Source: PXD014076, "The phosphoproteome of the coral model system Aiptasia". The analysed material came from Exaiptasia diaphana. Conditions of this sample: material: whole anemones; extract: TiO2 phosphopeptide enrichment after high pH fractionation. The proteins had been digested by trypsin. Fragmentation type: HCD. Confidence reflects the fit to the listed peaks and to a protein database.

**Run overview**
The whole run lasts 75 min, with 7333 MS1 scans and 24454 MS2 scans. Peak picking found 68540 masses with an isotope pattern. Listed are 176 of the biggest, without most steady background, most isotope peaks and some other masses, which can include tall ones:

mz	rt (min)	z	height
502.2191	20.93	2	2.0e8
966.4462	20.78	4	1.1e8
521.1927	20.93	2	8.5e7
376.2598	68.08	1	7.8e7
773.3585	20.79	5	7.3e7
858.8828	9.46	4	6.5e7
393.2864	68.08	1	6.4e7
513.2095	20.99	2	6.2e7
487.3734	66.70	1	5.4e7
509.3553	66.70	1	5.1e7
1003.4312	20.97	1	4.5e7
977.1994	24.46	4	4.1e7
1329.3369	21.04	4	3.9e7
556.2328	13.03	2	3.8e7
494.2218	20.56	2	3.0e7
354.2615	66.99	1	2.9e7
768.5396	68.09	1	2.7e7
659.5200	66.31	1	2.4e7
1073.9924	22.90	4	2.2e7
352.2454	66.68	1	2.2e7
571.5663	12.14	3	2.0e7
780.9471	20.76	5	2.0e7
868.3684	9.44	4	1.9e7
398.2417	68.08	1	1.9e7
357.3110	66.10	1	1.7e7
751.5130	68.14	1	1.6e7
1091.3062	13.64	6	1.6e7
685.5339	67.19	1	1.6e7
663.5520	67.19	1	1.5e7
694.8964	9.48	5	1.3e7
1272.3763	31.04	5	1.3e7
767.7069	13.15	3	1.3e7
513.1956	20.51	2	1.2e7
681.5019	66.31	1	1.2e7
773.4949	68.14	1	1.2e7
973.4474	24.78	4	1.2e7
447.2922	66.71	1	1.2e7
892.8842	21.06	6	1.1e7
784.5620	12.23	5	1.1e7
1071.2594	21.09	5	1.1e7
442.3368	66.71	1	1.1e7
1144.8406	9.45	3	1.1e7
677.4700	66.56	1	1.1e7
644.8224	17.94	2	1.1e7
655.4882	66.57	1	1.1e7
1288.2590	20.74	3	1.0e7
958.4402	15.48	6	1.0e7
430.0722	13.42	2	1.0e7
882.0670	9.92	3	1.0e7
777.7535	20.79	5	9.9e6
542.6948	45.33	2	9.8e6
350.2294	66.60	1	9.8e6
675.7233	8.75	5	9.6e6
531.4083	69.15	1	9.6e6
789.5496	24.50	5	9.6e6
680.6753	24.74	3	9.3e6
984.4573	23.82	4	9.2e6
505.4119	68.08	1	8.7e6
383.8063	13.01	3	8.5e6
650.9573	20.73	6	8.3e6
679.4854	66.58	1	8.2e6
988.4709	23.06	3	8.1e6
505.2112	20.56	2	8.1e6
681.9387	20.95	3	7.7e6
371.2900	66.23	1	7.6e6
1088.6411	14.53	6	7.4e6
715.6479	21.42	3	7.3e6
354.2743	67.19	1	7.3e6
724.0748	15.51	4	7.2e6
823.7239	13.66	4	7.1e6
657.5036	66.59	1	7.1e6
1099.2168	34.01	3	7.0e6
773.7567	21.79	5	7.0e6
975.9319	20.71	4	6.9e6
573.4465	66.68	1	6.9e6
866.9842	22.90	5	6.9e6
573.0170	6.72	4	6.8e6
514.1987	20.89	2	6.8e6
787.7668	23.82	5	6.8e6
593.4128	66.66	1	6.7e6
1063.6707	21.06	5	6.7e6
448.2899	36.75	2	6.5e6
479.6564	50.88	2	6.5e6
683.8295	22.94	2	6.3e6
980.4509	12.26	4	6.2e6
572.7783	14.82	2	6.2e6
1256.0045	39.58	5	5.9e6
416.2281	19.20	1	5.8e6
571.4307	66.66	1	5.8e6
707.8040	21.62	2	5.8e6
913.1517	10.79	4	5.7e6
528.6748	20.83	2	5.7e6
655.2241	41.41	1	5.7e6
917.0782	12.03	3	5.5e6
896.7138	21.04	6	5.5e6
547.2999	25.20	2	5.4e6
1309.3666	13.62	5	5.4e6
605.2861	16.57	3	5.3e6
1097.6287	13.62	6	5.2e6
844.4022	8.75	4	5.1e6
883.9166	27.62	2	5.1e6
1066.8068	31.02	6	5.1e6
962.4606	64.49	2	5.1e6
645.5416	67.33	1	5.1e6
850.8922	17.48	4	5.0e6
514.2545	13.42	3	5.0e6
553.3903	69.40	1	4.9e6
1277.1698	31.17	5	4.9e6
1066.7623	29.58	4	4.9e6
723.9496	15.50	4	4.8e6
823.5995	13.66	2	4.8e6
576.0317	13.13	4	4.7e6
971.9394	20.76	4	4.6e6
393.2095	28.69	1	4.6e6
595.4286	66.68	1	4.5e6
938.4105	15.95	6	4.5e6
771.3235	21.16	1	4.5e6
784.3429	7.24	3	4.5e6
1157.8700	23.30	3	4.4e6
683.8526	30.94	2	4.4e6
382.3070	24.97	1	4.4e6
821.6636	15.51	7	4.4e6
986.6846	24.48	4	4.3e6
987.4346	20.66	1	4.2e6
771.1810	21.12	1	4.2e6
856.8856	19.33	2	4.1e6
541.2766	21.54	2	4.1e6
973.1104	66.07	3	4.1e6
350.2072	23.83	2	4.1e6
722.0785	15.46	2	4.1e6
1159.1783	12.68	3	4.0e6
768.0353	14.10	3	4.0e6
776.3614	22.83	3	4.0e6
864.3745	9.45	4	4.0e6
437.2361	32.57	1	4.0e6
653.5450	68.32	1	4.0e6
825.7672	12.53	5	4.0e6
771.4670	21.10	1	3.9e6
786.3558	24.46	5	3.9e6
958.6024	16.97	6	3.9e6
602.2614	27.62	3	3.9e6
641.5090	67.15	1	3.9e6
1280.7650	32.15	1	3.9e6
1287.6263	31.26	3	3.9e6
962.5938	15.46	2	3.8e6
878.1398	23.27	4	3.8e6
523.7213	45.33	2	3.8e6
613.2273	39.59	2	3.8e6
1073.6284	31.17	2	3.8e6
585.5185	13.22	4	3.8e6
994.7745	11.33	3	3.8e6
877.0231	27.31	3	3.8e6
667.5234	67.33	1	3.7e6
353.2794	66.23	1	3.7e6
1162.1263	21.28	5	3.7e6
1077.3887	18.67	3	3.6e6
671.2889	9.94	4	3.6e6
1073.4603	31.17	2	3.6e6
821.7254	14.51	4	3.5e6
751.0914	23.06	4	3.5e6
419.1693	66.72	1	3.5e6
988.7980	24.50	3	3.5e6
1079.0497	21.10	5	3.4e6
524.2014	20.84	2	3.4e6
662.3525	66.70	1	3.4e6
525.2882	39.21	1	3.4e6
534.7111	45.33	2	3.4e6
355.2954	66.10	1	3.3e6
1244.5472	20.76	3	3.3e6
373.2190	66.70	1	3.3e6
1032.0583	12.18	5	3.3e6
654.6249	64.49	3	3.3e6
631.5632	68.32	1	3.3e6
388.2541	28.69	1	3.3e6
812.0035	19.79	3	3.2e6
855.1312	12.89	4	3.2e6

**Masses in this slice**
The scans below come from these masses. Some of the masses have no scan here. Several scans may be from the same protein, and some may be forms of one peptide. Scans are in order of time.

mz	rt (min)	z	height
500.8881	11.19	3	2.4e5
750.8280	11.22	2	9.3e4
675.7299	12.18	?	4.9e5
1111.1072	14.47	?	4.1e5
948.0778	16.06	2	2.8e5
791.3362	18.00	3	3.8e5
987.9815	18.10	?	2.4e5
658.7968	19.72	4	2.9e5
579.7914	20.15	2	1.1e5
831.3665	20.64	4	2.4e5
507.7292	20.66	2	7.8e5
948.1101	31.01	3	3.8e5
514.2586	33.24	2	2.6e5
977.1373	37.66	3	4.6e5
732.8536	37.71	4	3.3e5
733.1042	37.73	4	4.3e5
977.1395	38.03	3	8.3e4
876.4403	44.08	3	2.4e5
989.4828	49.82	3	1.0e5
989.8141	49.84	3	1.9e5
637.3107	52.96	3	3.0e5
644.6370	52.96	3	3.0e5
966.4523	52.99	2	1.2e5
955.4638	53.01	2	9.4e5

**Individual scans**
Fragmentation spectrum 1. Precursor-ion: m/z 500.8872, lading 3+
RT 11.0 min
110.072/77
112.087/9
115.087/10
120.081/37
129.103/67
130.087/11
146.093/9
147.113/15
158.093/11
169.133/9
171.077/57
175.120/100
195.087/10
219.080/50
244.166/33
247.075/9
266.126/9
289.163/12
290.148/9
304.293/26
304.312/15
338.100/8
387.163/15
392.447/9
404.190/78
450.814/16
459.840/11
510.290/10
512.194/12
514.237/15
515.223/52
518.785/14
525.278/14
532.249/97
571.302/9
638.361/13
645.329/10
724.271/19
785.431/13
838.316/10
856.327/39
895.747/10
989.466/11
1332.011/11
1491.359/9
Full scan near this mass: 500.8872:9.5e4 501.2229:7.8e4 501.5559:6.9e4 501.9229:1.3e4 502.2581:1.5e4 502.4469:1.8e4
Candidate peptides: {"DMQHTENIQNDR": "99%"}
From: FERM domain-containing protein (A0A913X903)
Interpreted peaks:
175.120	y1
532.249	y4
404.190	y3
110.072	immonium H
515.223	y4-NH3
219.080	a2
856.327	b7
724.271	b6-H2O
387.163	y3-NH3
514.237	y4-H2O
512.194	b4
158.093	y1-NH3
989.466	y8
838.316	b7-H2O
645.329	y5
112.087	immonium R-NH3
247.075	b2
266.126	internal-QH
290.148	y2

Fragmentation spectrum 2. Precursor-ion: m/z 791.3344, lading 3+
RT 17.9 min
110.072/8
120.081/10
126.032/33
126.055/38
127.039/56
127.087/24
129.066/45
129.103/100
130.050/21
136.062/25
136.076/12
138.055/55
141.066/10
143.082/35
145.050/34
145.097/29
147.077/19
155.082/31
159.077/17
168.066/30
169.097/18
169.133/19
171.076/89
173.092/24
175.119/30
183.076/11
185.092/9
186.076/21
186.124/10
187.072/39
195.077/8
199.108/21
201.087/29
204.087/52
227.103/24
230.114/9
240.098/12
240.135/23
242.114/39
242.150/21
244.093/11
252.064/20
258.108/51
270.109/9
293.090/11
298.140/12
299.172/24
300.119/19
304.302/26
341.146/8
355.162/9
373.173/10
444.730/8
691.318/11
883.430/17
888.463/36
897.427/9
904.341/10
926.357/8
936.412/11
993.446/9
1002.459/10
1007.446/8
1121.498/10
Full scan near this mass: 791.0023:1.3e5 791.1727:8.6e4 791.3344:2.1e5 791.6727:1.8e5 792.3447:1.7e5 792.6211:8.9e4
Candidate peptides: {"EEDVVISDTEN(+0.98)DEEAYEAWK": "55%"}
From: Micro-fibrillar-associated protein 1 C-terminal domain-containing protein (A0A913YD40), if the peptide is right
Interpreted peaks:
129.103	y1-H2O
136.076	immonium Y
1007.446	y8-H2O

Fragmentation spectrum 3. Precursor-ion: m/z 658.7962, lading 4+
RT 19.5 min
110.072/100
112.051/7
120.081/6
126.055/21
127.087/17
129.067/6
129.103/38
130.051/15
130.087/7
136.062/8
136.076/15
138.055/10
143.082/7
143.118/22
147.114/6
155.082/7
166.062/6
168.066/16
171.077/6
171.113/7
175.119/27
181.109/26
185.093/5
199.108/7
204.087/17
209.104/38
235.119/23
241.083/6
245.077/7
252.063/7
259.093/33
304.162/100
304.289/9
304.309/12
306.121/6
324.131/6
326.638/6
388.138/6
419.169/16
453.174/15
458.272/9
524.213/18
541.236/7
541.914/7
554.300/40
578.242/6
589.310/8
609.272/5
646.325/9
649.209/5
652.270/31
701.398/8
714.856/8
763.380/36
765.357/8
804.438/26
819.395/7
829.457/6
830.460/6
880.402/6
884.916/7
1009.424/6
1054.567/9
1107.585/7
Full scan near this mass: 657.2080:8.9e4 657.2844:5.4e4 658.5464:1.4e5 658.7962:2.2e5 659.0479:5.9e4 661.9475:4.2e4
Candidate peptides: {"HADEAQLNEPHDS(+79.97)PPIQRPDER selected as M+1": "90%", "HADEAQLN(+0.98)EPHDS(+79.97)PPIQRPDER": "5%"}
Deamidation and a 13C precursor both add about 1 Da.
From: C3H1-type domain-containing protein (A0A913XLN1)
Interpreted peaks under the best match:
304.162	y2
110.072	immonium H
554.300	y9(2+)
209.104	b2
763.380	y13-H3PO4(2+)
652.270	b6
175.119	y1
181.109	a2
235.119	internal-PH
524.213	b5
453.174	b4
646.325	y11-H3PO4(2+)
714.856	y12-H3PO4(2+)
765.357	b7
1107.585	y9
884.916	y15-H3PO4(2+)
541.914	y13(3+)
245.077	internal-DE
324.131	b3
306.121	b3-H2O
326.638	b6(2+)

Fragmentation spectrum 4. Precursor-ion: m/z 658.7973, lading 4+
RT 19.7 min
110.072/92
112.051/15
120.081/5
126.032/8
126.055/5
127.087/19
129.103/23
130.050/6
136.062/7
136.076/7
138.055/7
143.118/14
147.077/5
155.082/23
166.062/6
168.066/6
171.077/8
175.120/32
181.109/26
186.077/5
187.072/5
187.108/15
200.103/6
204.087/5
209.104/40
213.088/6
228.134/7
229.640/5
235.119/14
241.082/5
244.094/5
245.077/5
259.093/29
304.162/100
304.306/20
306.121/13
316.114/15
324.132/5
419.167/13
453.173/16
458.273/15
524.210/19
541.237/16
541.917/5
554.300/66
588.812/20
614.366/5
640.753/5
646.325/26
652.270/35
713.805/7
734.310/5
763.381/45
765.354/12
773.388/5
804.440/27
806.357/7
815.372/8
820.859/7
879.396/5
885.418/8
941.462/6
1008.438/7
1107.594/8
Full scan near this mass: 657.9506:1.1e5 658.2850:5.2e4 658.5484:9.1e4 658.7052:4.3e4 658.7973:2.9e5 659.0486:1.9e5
Candidate peptides: {"HADEAQLNEPHDS(+79.97)PPIQRPDER selected as M+1": "99%"}
From: C3H1-type domain-containing protein (A0A913XLN1)
Interpreted peaks:
304.162	y2
110.072	immonium H
554.300	y9(2+)
763.381	y13-H3PO4(2+)
209.104	b2
652.270	b6
175.120	y1
181.109	a2
646.325	y11-H3PO4(2+)
588.812	y10-H3PO4(2+)
524.210	b5
453.173	b4
316.114	internal-ADE
235.119	internal-PH
306.121	b3-H2O
765.354	b7
1107.594	y9
713.805	b13-H3PO4(2+)
1008.438	b9
228.134	internal-LN
200.103	internal-AQ
213.088	internal-PD
941.462	y16-H3PO4(2+)
541.917	y13(3+)
245.077	internal-DE
187.072	internal-AD
324.132	b3
244.094	internal-NE
879.396	b8

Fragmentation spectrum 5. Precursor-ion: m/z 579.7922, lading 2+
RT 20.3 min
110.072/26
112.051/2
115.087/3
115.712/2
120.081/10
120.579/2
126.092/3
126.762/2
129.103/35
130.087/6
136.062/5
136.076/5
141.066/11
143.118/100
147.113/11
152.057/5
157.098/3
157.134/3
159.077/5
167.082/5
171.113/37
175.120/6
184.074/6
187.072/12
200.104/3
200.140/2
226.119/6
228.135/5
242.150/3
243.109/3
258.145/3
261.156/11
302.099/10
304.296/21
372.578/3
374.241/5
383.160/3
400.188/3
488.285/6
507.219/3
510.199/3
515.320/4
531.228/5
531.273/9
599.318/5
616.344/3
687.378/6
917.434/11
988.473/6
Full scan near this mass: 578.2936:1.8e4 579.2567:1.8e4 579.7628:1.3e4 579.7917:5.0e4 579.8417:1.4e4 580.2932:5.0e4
Candidate peptides: {"GLADDAQNLNK": "99%"}
From: Uncharacterized protein (A0A913YRL7)
Interpreted peaks:
143.118	a2
171.113	b2
129.103	y1-H2O
187.072	internal-AD
147.113	y1
917.434	y8
261.156	y2
302.099	internal-ADD
488.285	y4
130.087	y1-NH3
988.473	y9
687.378	y6
159.077	internal-AD-CO
599.318	y5-NH3
374.241	y3
228.135	internal-NL
243.109	internal-QN
616.344	y5
242.150	b3
200.104	internal-AQ
200.140	internal-NL-CO

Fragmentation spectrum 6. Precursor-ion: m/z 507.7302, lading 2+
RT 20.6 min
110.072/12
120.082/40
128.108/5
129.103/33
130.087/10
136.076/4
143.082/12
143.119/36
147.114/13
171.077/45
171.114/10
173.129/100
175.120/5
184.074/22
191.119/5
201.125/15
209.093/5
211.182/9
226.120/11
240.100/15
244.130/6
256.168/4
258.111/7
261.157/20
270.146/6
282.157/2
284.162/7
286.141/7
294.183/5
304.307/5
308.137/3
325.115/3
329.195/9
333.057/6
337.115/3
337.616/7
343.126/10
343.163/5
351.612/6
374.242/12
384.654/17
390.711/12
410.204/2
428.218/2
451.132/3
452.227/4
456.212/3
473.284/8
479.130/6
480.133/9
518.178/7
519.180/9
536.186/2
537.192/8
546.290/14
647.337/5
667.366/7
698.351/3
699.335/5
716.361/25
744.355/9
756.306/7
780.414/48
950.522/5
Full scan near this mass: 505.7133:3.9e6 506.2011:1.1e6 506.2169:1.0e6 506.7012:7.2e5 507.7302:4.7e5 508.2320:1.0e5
Candidate peptides: {"SLS(+79.97)TGDLNK": "98%"}
From: Uncharacterized protein (A0A913XAP0)
Interpreted peaks:
173.129	a2
129.103	y1-H2O
716.361	y7-H3PO4
261.157	y2
201.125	b2
546.290	y5
147.114	y1
374.242	y3
130.087	y1-NH3
286.141	internal-GDL
270.146	b3-H3PO4
244.130	y2-NH3
647.337	y6
343.163	internal-DLN
428.218	b5-H3PO4

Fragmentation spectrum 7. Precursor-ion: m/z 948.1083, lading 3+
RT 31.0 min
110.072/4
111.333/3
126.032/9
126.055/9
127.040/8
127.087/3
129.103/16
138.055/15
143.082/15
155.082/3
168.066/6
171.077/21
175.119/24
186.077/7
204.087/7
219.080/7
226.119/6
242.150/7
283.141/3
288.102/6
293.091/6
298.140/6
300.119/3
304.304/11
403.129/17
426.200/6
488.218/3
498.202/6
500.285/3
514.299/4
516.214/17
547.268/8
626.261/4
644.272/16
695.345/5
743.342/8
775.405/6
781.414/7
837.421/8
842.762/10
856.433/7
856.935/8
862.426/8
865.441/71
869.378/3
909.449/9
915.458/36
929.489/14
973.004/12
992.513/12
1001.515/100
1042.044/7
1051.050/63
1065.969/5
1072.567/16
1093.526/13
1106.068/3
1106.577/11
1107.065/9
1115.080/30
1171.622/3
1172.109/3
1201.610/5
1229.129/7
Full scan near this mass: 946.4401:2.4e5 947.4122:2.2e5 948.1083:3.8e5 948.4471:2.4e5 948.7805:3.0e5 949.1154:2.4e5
Candidate peptides: {"SMS(+79.97)DLQVGSKPSTSREPISSSSPLER": "80%", "S(+79.97)MSDLQVGSKPSTSREPISSSSPLER": "5%"}
The fragments leave the site open.
From: protein-serine/threonine phosphatase (A0A913Y0D9)
Interpreted peaks under the best match:
1001.515	y19(2+)
865.441	y16(2+)
1051.050	y20(2+)
915.458	precursor-H3PO4(3+)
1115.080	y21(2+)
175.119	y1
516.214	b5-H3PO4
403.129	b4-H3PO4
1072.567	y10
644.272	b6-H3PO4
929.489	y17(2+)
973.004	y18(2+)
992.513	y19-H2O(2+)
862.426	y8
743.342	b7-H3PO4
856.935	y16-NH3(2+)
1229.129	y23(2+)
242.150	internal-LQ
219.080	b2
1042.044	y20-H2O(2+)
856.433	y16-H2O(2+)
288.102	b3-H3PO4
1201.610	y11
514.299	y4
1106.068	y21-H2O(2+)
1171.622	y22(2+)

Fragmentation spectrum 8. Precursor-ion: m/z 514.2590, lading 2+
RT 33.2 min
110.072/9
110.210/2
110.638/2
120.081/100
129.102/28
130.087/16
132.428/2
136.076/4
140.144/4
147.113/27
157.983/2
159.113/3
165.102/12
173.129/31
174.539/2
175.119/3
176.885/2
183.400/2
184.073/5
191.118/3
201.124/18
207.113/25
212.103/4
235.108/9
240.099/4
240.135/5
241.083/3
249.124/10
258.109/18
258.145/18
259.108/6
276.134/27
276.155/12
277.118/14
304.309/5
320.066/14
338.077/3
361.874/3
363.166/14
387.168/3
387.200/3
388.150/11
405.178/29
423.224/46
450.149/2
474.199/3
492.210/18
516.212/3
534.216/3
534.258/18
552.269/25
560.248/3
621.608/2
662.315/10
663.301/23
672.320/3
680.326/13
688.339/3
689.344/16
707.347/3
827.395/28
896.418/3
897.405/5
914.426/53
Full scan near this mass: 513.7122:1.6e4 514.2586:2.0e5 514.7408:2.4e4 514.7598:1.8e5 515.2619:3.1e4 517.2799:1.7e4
Candidate peptides: {"ISFQEFEK": "99%"}
From: EF-hand domain-containing protein (A0A913XLD1)
Interpreted peaks:
120.081	immonium F
914.426	y7
423.224	y3
173.129	a2
405.178	internal-FQE
129.102	y1-H2O
827.395	y6
276.134	internal-FQ
147.113	y1
552.269	y4
207.113	internal-SF-CO
663.301	y5-NH3
534.258	y4-H2O
201.124	b2
492.210	internal-SFQE
258.145	y2-H2O
258.109	internal-QE
130.087	y1-NH3
277.118	internal-EF
363.166	internal-SFQ
680.326	y5
276.155	y2
249.124	internal-EF-CO
662.315	y5-H2O
235.108	internal-SF
259.108	internal-EF-H2O
897.405	y7-NH3
240.099	internal-QE-H2O
896.418	y7-H2O
534.216	internal-QEFE
387.168	internal-FQE-H2O

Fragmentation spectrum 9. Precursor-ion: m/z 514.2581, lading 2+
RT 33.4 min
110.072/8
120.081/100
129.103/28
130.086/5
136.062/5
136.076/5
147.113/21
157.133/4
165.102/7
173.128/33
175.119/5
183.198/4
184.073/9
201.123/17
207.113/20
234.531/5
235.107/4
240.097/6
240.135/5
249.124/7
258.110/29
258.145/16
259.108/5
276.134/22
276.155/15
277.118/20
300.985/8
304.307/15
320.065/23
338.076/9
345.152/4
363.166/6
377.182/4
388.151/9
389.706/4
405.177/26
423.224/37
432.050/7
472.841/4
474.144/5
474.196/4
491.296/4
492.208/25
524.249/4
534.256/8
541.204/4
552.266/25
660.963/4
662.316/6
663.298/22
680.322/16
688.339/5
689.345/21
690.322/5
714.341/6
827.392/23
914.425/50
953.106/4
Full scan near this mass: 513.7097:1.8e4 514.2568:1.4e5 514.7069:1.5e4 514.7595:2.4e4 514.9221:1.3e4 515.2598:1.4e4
Same precursor as scan 8 and at about the same time. Recurring here: scan 8's b2, y1, y2, y3, y4, y5, y6 and y7.
Candidate peptides: {"ISFQEFEK": "99%"}
From: EF-hand domain-containing protein (A0A913XLD1)
Interpreted peaks:
120.081	immonium F
914.425	y7
423.224	y3
173.128	a2
258.110	internal-QE
129.103	y1-H2O
405.177	internal-FQE
552.266	y4
492.208	internal-SFQE
827.392	y6
276.134	internal-FQ
663.298	y5-NH3
147.113	y1
277.118	internal-EF
207.113	internal-SF-CO
201.123	b2
258.145	y2-H2O
680.322	y5
276.155	y2
534.256	y4-H2O
249.124	internal-EF-CO
662.316	y5-H2O
363.166	internal-SFQ
240.097	internal-QE-H2O
130.086	y1-NH3
259.108	internal-EF-H2O
235.107	internal-SF

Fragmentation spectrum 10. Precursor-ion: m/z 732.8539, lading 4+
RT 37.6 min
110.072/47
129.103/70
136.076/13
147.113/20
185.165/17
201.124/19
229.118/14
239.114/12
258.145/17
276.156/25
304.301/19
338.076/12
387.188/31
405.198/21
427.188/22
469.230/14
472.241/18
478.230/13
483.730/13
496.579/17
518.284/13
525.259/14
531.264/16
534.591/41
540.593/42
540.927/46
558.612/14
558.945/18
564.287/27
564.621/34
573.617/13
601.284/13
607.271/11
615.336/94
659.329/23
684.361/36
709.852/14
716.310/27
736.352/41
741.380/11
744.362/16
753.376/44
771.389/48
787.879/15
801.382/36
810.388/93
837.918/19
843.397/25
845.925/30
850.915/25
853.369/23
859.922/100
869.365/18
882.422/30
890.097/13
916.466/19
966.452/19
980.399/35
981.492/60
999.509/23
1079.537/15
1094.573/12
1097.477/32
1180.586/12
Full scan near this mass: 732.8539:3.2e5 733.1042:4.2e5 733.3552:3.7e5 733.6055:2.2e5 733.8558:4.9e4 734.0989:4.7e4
Candidate peptides: {"DDKIEDHIITHTSNVIVESS(+79.97)PLEEK": "95%", "DDKIEDHIITHTSNVIVES(+79.97)SPLEEK": "5%"}
The fragments leave the site open.
From: Class II aldolase/adducin N-terminal domain-containing protein (A0A913WXE9)
Interpreted peaks under the best match:
859.922	b15(2+)
615.336	y5
810.388	b14(2+)
129.103	y1-H2O
771.389	y7-H3PO4
110.072	immonium H
540.927	b14(3+) M+1
540.593	b14(3+)
801.382	b14-H2O(2+)
684.361	y6-H3PO4
980.399	y8-H2O
1097.477	y9
387.188	y3-H2O
716.310	b6
850.915	b15-H2O(2+)
276.156	y2
853.369	b7
999.509	y9-H3PO4
659.329	b11(2+)
427.188	b7(2+)
405.198	y3
147.113	y1
916.466	b16(2+)
966.452	b8
201.124	internal-VE-CO
869.365	y7
472.241	b4
258.145	y2-H2O
744.362	b13-H2O(2+)
531.264	b9-H2O(2+)
1079.537	b9
469.230	internal-PLEE
709.852	b12(2+)
229.118	internal-VE
573.617	b15(3+)
483.730	b8(2+)
518.284	y4
601.284	b5
239.114	internal-TH
1180.586	b10

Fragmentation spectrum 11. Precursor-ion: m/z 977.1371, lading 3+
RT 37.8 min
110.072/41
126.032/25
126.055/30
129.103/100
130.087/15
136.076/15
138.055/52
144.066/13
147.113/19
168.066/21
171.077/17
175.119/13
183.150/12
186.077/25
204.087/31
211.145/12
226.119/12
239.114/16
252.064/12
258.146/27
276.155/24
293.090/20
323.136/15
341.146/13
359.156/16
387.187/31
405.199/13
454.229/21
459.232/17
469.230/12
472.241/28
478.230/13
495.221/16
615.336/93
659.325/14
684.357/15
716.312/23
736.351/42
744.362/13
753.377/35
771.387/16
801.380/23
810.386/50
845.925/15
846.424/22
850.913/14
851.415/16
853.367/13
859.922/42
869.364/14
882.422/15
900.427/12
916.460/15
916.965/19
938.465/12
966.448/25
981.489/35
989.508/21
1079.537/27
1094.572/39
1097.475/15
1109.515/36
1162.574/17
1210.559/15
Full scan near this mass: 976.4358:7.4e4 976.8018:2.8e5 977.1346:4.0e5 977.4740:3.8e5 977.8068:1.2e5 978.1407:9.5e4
Candidate peptides: {"DDKIEDHIITHTSNVIVESS(+79.97)PLEEK selected as M+1": "85%", "DDKIEDHIITHTSNVIVES(+79.97)SPLEEK selected as M+1": "10%"}
The fragments leave the site open.
From: Class II aldolase/adducin N-terminal domain-containing protein (A0A913WXE9)
Interpreted peaks under the best match:
129.103	y1-H2O
615.336	y5
810.386	b14(2+)
859.922	b15(2+)
110.072	immonium H
387.187	y3-H2O
472.241	b4
1079.537	b9
258.146	y2-H2O
966.448	b8
276.155	y2
716.312	b6
801.380	b14-H2O(2+)
454.229	b4-H2O
916.965	b16(2+) M+1
147.113	y1
1162.574	b10-H2O
171.077	b3-H2O(2+)
851.415	b15-NH3(2+)
495.221	internal-IEDH
771.387	y7-H3PO4
359.156	b3
239.114	internal-TH
1097.475	y9
684.357	y6-H3PO4
1210.559	y10
916.460	b16(2+)
130.087	y1-NH3
850.913	b15-H2O(2+)
869.364	y7
659.325	b11(2+)
405.199	y3
341.146	b3-H2O
744.362	b13-H2O(2+)
853.367	b7
900.427	y8-H3PO4
469.230	internal-PLEE
183.150	internal-PL-CO
211.145	internal-PL

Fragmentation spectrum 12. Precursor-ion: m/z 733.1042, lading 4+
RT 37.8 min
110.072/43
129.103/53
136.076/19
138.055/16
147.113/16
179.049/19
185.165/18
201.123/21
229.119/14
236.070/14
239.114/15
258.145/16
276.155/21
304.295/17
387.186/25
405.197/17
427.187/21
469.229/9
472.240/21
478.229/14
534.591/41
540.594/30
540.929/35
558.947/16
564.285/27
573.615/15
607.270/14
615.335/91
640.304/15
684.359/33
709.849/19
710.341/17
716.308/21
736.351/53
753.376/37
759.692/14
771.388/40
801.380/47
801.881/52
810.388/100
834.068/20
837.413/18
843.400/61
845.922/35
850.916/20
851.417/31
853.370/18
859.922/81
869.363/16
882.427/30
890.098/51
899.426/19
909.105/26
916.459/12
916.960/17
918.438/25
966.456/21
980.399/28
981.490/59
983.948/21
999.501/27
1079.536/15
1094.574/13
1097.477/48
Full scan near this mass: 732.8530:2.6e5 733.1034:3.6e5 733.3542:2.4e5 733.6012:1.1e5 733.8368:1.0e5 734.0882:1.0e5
Candidate peptides: {"DDKIEDHIITHTSNVIVESS(+79.97)PLEEK selected as M+1": "90%", "DDKIEDHIITHTSNVIVES(+79.97)SPLEEK selected as M+1": "5%"}
The fragments leave the site open.
From: Class II aldolase/adducin N-terminal domain-containing protein (A0A913WXE9)
Interpreted peaks under the best match:
810.388	b14(2+)
615.335	y5
859.922	b15(2+)
129.103	y1-H2O
801.881	b14-NH3(2+)
1097.477	y9
801.380	b14-H2O(2+)
110.072	immonium H
771.388	y7-H3PO4
540.929	b14(3+) M+1
684.359	y6-H3PO4
851.417	b15-H2O(2+) M+1
540.594	b14(3+)
980.399	y8-H2O
999.501	y9-H3PO4
387.186	y3-H2O
276.155	y2
472.240	b4
201.123	internal-VE-CO
966.456	b8
716.308	b6
427.187	b7(2+)
850.916	b15-H2O(2+)
709.849	b12(2+)
853.370	b7
405.197	y3
916.960	b16(2+) M+1
147.113	y1
258.145	y2-H2O
869.363	y7
1079.536	b9
239.114	internal-TH
573.615	b15(3+)
229.119	internal-VE
916.459	b16(2+)
469.229	internal-PLEE

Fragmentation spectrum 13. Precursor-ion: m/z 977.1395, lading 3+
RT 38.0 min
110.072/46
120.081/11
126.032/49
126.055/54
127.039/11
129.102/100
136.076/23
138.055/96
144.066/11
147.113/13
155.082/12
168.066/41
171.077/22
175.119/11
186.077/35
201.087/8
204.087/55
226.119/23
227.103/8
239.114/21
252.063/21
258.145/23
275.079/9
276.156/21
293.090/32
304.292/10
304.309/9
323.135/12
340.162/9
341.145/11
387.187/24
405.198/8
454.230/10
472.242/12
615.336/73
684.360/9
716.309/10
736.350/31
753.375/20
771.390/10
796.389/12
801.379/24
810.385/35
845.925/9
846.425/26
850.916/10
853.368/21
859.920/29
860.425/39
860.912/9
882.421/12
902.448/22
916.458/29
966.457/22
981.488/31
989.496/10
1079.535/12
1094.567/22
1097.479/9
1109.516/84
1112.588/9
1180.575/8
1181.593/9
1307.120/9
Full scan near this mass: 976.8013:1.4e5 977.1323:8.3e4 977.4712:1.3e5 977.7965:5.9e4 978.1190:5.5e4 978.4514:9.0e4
Candidate peptides: {"DDKIEDHIITHTSNVIVESS(+79.97)PLEEK selected as M+1": "75%", "DDKIEDHIITHTSNVIVES(+79.97)SPLEEK selected as M+1": "25%"}
The fragments leave the site open.
From: Class II aldolase/adducin N-terminal domain-containing protein (A0A913WXE9)
Interpreted peaks under the best match:
129.102	y1-H2O
615.336	y5
110.072	immonium H
860.425	b15(2+) M+1
810.385	b14(2+)
859.920	b15(2+)
916.458	b16(2+)
387.187	y3-H2O
801.379	b14-H2O(2+)
258.145	y2-H2O
171.077	b3-H2O(2+)
966.457	b8
276.156	y2
853.368	b7
753.375	b13(2+)
147.113	y1
472.242	b4
1079.535	b9
341.145	b3-H2O
716.309	b6
771.390	y7-H3PO4
850.916	b15-H2O(2+)
454.230	b4-H2O
1097.479	y9
684.360	y6-H3PO4
1112.588	y10-H3PO4
340.162	internal-THT
405.198	y3
1180.575	b10

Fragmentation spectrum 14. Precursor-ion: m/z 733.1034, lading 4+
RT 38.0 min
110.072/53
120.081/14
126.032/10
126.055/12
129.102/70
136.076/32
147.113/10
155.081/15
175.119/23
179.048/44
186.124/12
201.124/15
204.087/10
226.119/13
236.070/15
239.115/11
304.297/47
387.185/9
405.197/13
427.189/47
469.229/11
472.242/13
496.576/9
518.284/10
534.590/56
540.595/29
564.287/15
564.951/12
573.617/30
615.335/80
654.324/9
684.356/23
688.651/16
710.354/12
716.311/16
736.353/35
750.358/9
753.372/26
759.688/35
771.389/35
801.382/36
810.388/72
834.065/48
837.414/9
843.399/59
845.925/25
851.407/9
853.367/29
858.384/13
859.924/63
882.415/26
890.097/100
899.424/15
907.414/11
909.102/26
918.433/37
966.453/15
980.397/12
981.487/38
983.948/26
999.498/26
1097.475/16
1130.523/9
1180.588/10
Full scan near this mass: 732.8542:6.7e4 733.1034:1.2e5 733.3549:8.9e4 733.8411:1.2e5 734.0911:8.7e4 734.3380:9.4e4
Candidate peptides: {"DDKIEDHIITHTSNVIVESS(+79.97)PLEEK selected as M+1": "90%", "DDKIEDHIITHTSNVIVES(+79.97)SPLEEK selected as M+1": "10%"}
The fragments leave the site open.
From: Class II aldolase/adducin N-terminal domain-containing protein (A0A913WXE9)
Interpreted peaks under the best match:
615.335	y5
810.388	b14(2+)
129.102	y1-H2O
859.924	b15(2+)
110.072	immonium H
427.189	b7(2+)
801.382	b14-H2O(2+)
771.389	y7-H3PO4
573.617	b15(3+)
853.367	b7
540.595	b14(3+)
753.372	b13(2+)
999.498	y9-H3PO4
684.356	y6-H3PO4
716.311	b6
1097.475	y9
966.453	b8
405.197	y3
472.242	b4
980.397	y8-H2O
239.115	internal-TH
469.229	internal-PLEE
147.113	y1
1180.588	b10
518.284	y4
851.407	b15-NH3(2+)
387.185	y3-H2O

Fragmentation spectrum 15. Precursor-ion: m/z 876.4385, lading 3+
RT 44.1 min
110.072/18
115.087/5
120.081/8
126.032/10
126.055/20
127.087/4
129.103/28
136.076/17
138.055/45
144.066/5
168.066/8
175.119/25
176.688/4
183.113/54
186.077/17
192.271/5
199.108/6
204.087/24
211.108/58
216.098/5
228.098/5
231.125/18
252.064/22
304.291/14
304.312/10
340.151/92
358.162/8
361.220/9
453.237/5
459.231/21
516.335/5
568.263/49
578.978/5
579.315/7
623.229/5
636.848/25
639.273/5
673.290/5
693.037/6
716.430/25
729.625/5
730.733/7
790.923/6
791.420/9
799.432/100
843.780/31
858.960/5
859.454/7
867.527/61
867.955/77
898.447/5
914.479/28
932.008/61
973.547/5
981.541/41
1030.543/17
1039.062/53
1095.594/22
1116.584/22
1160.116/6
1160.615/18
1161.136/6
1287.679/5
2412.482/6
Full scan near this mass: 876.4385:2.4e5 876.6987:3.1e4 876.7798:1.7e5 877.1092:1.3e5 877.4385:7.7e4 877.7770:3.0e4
Candidate peptides: {"(+42.01)-S(+79.97)VEIDVKHPLDRPSTDLLEVSR": "99%"}
From: Spectrin beta chain (A0A913X4F3)
Interpreted peaks:
799.432	y14(2+)
340.151	b3-H3PO4
867.955	y15(2+)
932.008	y16(2+)
211.108	b2-H3PO4
1039.062	y18(2+)
568.263	b5-H3PO4
981.541	y17(2+)
843.780	precursor-H3PO4(3+)
716.430	y6
636.848	y11(2+)
175.119	y1
1116.584	y10
1095.594	y19(2+)
110.072	immonium H
1030.543	y18-NH3(2+)
361.220	y3
791.420	y14-NH3(2+) M+1
358.162	internal-EID
859.454	y15-NH3(2+)
730.733	y19(3+)
790.923	y14-NH3(2+)
1160.116	y20(2+)
453.237	b4-H3PO4
858.960	y15-H2O(2+)

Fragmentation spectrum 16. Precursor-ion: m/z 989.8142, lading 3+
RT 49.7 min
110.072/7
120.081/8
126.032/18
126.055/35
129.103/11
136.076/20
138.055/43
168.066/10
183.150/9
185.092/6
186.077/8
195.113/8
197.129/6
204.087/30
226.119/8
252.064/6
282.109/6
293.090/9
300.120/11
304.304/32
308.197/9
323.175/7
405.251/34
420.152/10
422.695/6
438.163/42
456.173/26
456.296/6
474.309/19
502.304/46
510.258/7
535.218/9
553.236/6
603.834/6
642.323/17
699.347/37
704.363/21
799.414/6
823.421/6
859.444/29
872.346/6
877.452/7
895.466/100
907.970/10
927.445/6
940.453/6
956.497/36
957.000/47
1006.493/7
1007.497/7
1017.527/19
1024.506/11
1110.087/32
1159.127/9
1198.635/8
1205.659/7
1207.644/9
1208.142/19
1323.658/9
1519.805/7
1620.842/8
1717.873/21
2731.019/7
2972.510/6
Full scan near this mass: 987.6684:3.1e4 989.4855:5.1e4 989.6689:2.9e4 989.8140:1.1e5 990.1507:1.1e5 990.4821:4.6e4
Candidate peptides: {"SSPDS(+79.97)PPPPLPPPPSLDALEPVGPSSSHK selected as M+1": "60%", "SS(+79.97)PDSPPPPLPPPPSLDALEPVGPSSSHK selected as M+1": "20%", "S(+79.97)SPDSPPPPLPPPPSLDALEPVGPSSSHK selected as M+1": "10%"}
The fragments leave the site open.
From: LIM zinc-binding domain-containing protein (A0A913XJM9)
Interpreted peaks under the best match:
895.466	y9
957.000	y19(2+) M+1
502.304	internal-PPPPL
699.347	y7
956.497	y19(2+)
405.251	internal-PPPL
1110.087	y22(2+)
859.444	y17(2+)
456.173	b5-H3PO4
1717.873	y17
642.323	y6
129.103	y1-H2O
300.120	internal-SPD
1024.506	y10
907.970	y18(2+)
1323.658	y13
308.197	internal-PPL
1620.842	y16
1198.635	y24-NH3(2+)
510.258	internal-PPSLD
110.072	immonium H
877.452	y9-H2O
1007.497	y10-H2O M+1
1006.493	y10-H2O
282.109	internal-SPD-H2O

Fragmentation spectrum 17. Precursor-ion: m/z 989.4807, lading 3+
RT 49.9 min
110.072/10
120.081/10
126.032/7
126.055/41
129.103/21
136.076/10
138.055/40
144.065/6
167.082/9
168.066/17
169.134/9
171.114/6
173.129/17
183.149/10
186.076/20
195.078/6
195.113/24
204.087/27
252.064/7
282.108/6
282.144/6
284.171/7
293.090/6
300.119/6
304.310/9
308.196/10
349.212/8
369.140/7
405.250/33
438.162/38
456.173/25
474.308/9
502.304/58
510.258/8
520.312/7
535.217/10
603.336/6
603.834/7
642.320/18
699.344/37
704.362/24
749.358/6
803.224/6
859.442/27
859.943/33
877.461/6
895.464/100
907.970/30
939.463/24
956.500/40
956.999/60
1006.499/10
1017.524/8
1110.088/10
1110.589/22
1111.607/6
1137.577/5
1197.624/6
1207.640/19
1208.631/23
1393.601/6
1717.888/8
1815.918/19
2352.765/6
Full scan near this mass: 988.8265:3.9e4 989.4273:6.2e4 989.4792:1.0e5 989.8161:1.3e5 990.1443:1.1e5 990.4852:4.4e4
Candidate peptides: {"SSPDS(+79.97)PPPPLPPPPSLDALEPVGPSSSHK": "40%", "SS(+79.97)PDSPPPPLPPPPSLDALEPVGPSSSHK": "35%", "S(+79.97)SPDSPPPPLPPPPSLDALEPVGPSSSHK": "15%"}
The fragments leave the site open.
From: LIM zinc-binding domain-containing protein (A0A913XJM9)
Interpreted peaks under the best match:
895.464	y9
956.999	y19(2+) M+1
502.304	internal-PPPPL
956.500	y19(2+)
699.344	y7
859.943	y17(2+) M+1
405.250	internal-PPPL
907.970	y18(2+)
859.442	y17(2+)
456.173	b5-H3PO4
1208.631	y12
1110.589	y22(2+) M+1
129.103	y1-H2O
642.320	y6
110.072	immonium H
1006.499	y10-H2O
1110.088	y22(2+)
308.196	internal-PPL
510.258	internal-PPSLD
1717.888	y17
284.171	y2
369.140	b4-H2O
282.108	internal-SPD-H2O
300.119	internal-SPD
877.461	y9-H2O
282.144	internal-PPS

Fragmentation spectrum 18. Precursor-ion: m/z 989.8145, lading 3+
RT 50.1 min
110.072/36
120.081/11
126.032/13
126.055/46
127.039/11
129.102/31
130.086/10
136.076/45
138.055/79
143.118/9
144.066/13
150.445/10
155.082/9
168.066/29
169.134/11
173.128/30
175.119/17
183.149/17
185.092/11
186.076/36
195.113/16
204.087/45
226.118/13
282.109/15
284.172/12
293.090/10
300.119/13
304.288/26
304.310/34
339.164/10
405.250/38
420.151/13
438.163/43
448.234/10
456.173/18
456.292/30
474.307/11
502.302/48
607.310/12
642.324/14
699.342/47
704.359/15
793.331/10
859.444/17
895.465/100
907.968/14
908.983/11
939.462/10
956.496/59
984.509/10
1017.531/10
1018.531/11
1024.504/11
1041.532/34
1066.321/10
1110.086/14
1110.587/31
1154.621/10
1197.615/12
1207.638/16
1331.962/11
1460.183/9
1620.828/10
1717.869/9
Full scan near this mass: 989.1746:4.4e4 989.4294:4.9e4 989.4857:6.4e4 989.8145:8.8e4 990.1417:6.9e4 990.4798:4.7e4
Candidate peptides: {"SSPDS(+79.97)PPPPLPPPPSLDALEPVGPSSSHK selected as M+1": "55%", "SS(+79.97)PDSPPPPLPPPPSLDALEPVGPSSSHK selected as M+1": "20%", "S(+79.97)SPDSPPPPLPPPPSLDALEPVGPSSSHK selected as M+1": "15%"}
The fragments leave the site open.
From: LIM zinc-binding domain-containing protein (A0A913XJM9)
Interpreted peaks under the best match:
895.465	y9
956.496	y19(2+)
502.302	internal-PPPPL
699.342	y7
405.250	internal-PPPL
110.072	immonium H
129.102	y1-H2O
1110.587	y22(2+) M+1
456.173	b5-H3PO4
859.444	y17(2+)
282.109	internal-SPD-H2O
1110.086	y22(2+)
642.324	y6
907.968	y18(2+)
300.119	internal-SPD
607.310	internal-PPPSLD
284.172	y2
1024.504	y10
448.234	y9(2+)
130.086	y1-NH3
1620.828	y16
1717.869	y17

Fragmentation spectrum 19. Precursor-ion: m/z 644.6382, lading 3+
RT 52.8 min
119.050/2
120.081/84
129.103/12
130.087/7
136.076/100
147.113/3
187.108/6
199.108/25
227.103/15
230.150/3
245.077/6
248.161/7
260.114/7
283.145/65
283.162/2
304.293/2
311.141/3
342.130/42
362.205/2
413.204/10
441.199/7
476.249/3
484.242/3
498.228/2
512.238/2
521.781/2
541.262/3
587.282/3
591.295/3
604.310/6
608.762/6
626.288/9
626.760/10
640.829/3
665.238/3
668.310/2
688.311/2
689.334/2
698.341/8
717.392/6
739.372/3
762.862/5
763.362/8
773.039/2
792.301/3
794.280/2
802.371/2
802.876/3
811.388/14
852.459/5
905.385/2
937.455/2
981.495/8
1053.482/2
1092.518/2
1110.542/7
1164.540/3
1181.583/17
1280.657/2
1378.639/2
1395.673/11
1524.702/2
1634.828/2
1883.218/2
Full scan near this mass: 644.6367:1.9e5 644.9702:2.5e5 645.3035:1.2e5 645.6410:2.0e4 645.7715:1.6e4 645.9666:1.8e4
Candidate peptides: {"FYPEDVAEELIQNNTK and a sodium ion in place of a proton (+21.982 Da), position not fixed by the fragments": "90%"}
From: FERM domain-containing protein (A0A913X903)
Interpreted peaks:
136.076	immonium Y
120.081	immonium F
283.145	a2
342.130	internal-PED
199.108	internal-PE-CO
1181.583	y10
227.103	internal-PE
811.388	y14(2+)
129.103	y1-H2O
1395.673	y12
763.362	y13(2+) M+1
981.495	y8
698.341	y12(2+)
248.161	y2
441.199	internal-PEDV
1110.542	y9
130.087	y1-NH3
717.392	y6
245.077	internal-ED
604.310	y5
762.862	y13(2+)
476.249	y4
147.113	y1
311.141	b2
541.262	y14(3+)
1164.540	y10-NH3
640.829	y11(2+)
587.282	y5-NH3
230.150	y2-H2O
591.295	y10(2+)
802.876	y14-NH3(2+)
512.238	internal-PEDVA
1280.657	y11
1092.518	y9-H2O
1524.702	y13
689.334	y12-H2O(2+)
1378.639	y12-NH3
362.205	y3

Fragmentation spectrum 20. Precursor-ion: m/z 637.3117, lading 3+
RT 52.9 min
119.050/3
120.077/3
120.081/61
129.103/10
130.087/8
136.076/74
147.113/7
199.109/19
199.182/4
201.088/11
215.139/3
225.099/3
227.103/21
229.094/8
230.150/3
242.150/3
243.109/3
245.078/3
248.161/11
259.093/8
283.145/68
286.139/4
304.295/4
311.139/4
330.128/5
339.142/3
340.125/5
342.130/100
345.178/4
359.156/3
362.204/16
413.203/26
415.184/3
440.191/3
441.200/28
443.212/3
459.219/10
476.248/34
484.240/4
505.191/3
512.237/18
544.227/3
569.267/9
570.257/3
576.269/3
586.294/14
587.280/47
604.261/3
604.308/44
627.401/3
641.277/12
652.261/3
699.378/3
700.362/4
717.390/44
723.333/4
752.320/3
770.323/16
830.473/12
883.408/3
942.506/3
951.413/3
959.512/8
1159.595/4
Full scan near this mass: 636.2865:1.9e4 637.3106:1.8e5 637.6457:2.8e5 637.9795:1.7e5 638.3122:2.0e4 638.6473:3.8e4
Relative to scan 19, the neutral mass is about 21.98 Da lighter. The peaks in common include that scan's b2, y1, y2, y3, y4, y5 and y6. Moved by the same mass: scan 19's y8 to 959.512, y10 to 1159.595.
Candidate peptides: {"FYPEDVAEELIQNNTK": "99%"}
From: FERM domain-containing protein (A0A913X903)
Interpreted peaks:
342.130	internal-PED
136.076	immonium Y
283.145	a2
120.081	immonium F
587.280	y5-NH3
717.390	y6
604.308	y5
476.248	y4
441.200	internal-PEDV
227.103	internal-PE
199.109	internal-PE-CO
512.237	internal-PEDVA
362.204	y3
586.294	y5-H2O
830.473	y7
641.277	internal-PEDVAE
201.088	internal-AE
248.161	y2
129.103	y1-H2O
459.219	y4-NH3
130.087	y1-NH3
259.093	internal-EE
959.512	y8
229.094	internal-NN
147.113	y1
330.128	internal-AEE
311.139	b2
700.362	y6-NH3
1159.595	y10
345.178	y3-NH3
286.139	internal-DVA
951.413	b8
505.191	internal-YPED
443.212	internal-AEEL
699.378	y6-H2O
652.261	b5
242.150	internal-IQ
243.109	internal-QN
230.150	y2-H2O
245.078	internal-ED
415.184	internal-EDVA

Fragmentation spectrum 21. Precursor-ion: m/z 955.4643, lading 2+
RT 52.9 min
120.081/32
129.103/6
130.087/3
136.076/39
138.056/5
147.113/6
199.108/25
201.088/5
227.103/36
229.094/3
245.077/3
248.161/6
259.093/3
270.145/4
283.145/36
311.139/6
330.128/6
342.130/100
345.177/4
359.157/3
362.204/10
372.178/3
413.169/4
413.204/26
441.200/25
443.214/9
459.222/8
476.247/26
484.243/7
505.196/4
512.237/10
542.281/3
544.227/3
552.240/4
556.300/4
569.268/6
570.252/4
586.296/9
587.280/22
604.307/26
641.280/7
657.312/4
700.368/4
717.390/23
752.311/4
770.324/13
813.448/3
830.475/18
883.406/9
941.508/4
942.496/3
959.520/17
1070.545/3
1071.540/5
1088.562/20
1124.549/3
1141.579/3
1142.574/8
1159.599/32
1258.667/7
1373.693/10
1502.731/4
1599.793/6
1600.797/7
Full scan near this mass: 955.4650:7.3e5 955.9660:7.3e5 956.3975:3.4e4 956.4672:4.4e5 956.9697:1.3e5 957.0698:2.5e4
The same neutral mass as scan 20, in a different charge state and at about the same time. Shared peaks include that scan's y2, y3, y4, y5, y6, y7, y8 and y10.
Candidate peptides: {"FYPEDVAEELIQNNTK": "99%"}
From: FERM domain-containing protein (A0A913X903)
Interpreted peaks:
342.130	internal-PED
136.076	immonium Y
283.145	a2
227.103	internal-PE
120.081	immonium F
1159.599	y10
604.307	y5
476.247	y4
199.108	internal-PE-CO
441.200	internal-PEDV
717.390	y6
587.280	y5-NH3
1088.562	y9
830.475	y7
959.520	y8
512.237	internal-PEDVA
362.204	y3
1373.693	y12
586.296	y5-H2O
443.214	internal-AEEL
459.222	y4-NH3
1142.574	y10-NH3
1600.797	y14 M+1
641.280	internal-PEDVAE
1258.667	y11
330.128	internal-AEE
1599.793	y14
311.139	b2
248.161	y2
129.103	y1-H2O
147.113	y1
201.088	internal-AE
1071.540	y9-NH3
505.196	internal-YPED
1502.731	y13
941.508	y8-H2O
700.368	y6-NH3
345.177	y3-NH3
813.448	y7-NH3
245.077	internal-ED
1141.579	y10-H2O
942.496	y8-NH3
259.093	internal-EE
229.094	internal-NN
1070.545	y9-H2O
372.178	internal-EEL
130.087	y1-NH3

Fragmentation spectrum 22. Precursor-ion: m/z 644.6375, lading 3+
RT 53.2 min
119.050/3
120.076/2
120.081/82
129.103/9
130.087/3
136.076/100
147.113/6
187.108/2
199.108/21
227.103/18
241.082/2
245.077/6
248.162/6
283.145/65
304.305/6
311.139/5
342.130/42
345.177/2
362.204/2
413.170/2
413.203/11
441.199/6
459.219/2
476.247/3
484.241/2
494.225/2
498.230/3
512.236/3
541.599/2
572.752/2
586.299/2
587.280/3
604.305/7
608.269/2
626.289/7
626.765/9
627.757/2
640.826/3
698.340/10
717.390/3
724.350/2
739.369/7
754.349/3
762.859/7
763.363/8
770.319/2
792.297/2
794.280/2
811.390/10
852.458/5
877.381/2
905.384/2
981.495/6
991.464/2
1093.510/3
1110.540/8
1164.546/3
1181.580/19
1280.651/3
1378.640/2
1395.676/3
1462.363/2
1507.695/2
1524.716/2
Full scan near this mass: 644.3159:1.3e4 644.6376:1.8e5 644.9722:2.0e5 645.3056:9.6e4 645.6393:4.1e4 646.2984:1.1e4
Same precursor as scan 19 and at about the same time. Recurring here: scan 19's y10, y11, y11(2+), y12, y12(2+), y13, y13(2+) and y14(2+).
Candidate peptides: {"FYPEDVAEELIQNNTK, carrying a sodium ion in place of a proton (+21.982 Da) at an undetermined site": "90%"}
From: FERM domain-containing protein (A0A913X903)
Interpreted peaks:
136.076	immonium Y
120.081	immonium F
283.145	a2
342.130	internal-PED
199.108	internal-PE-CO
1181.580	y10
227.103	internal-PE
698.340	y12(2+)
811.390	y14(2+)
129.103	y1-H2O
1110.540	y9
763.363	y13(2+) M+1
762.859	y13(2+)
604.305	y5
441.199	internal-PEDV
147.113	y1
981.495	y8
248.162	y2
245.077	internal-ED
311.139	b2
1164.546	y10-NH3
130.087	y1-NH3
1280.651	y11
717.390	y6
1395.676	y12
476.247	y4
640.826	y11(2+)
587.280	y5-NH3
1093.510	y9-NH3
512.236	internal-PEDVA
754.349	y13-NH3(2+)
362.204	y3
1524.716	y13
459.219	y4-NH3
1378.640	y12-NH3
586.299	y5-H2O
1507.695	y13-NH3
345.177	y3-NH3

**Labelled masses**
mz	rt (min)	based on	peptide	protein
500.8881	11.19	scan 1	DMQHTENIQNDR	FERM domain-containing protein (A0A913X903)
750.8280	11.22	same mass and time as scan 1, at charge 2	DMQHTENIQNDR	FERM domain-containing protein (A0A913X903)
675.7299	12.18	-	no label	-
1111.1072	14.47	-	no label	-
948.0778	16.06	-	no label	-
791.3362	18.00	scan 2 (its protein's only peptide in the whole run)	EEDVVISDTEN(+0.98)DEEAYEAWK (uncertain)	Micro-fibrillar-associated protein 1 C-terminal domain-containing protein (A0A913YD40), if the peptide is right (rests on one peptide)
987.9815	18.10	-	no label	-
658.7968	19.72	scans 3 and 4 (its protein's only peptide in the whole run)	HADEAQLNEPHDS(+79.97)PPIQRPDER selected as M+1	C3H1-type domain-containing protein (A0A913XLN1) (rests on one peptide)
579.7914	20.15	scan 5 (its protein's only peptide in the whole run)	GLADDAQNLNK	Uncharacterized protein (A0A913YRL7) (rests on one peptide)
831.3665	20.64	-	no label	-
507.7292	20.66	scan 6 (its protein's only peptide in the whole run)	SLS(+79.97)TGDLNK	Uncharacterized protein (A0A913XAP0) (rests on one peptide)
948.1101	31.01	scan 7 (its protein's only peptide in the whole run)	SMS(+79.97)DLQVGSKPSTSREPISSSSPLER (site uncertain)	protein-serine/threonine phosphatase (A0A913Y0D9) (rests on one peptide)
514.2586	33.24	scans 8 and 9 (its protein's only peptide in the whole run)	ISFQEFEK	EF-hand domain-containing protein (A0A913XLD1) (rests on one peptide)
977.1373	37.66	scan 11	DDKIEDHIITHTSNVIVESS(+79.97)PLEEK selected as M+1 (site uncertain)	Class II aldolase/adducin N-terminal domain-containing protein (A0A913WXE9)
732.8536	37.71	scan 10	DDKIEDHIITHTSNVIVESS(+79.97)PLEEK (site uncertain)	Class II aldolase/adducin N-terminal domain-containing protein (A0A913WXE9)
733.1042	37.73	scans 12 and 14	DDKIEDHIITHTSNVIVESS(+79.97)PLEEK selected as M+1 (site uncertain)	Class II aldolase/adducin N-terminal domain-containing protein (A0A913WXE9)
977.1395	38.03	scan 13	DDKIEDHIITHTSNVIVESS(+79.97)PLEEK selected as M+1 (site uncertain)	Class II aldolase/adducin N-terminal domain-containing protein (A0A913WXE9)
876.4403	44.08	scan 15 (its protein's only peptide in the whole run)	(+42.01)-S(+79.97)VEIDVKHPLDRPSTDLLEVSR	Spectrin beta chain (A0A913X4F3) (rests on one peptide)
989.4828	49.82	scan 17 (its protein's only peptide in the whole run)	SSPDS(+79.97)PPPPLPPPPSLDALEPVGPSSSHK (site uncertain)	LIM zinc-binding domain-containing protein (A0A913XJM9) (rests on one peptide)
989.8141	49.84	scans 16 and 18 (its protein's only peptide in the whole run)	SSPDS(+79.97)PPPPLPPPPSLDALEPVGPSSSHK selected as M+1 (site uncertain)	LIM zinc-binding domain-containing protein (A0A913XJM9) (rests on one peptide)
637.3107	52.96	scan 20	FYPEDVAEELIQNNTK	FERM domain-containing protein (A0A913X903)
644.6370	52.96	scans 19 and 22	FYPEDVAEELIQNNTK with a sodium ion in place of a proton (+21.982 Da); the site is not settled	FERM domain-containing protein (A0A913X903)
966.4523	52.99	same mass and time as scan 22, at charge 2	FYPEDVAEELIQNNTK and a sodium ion in place of a proton (+21.982 Da), position not fixed by the fragments	FERM domain-containing protein (A0A913X903)
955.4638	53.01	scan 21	FYPEDVAEELIQNNTK	FERM domain-containing protein (A0A913X903)

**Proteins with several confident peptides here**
- Scans 1, 19, 20, 21 and 22: 2 peptides of FERM domain-containing protein (A0A913X903). These scans cover residues 84-99 and 483-494 of its 565 residues.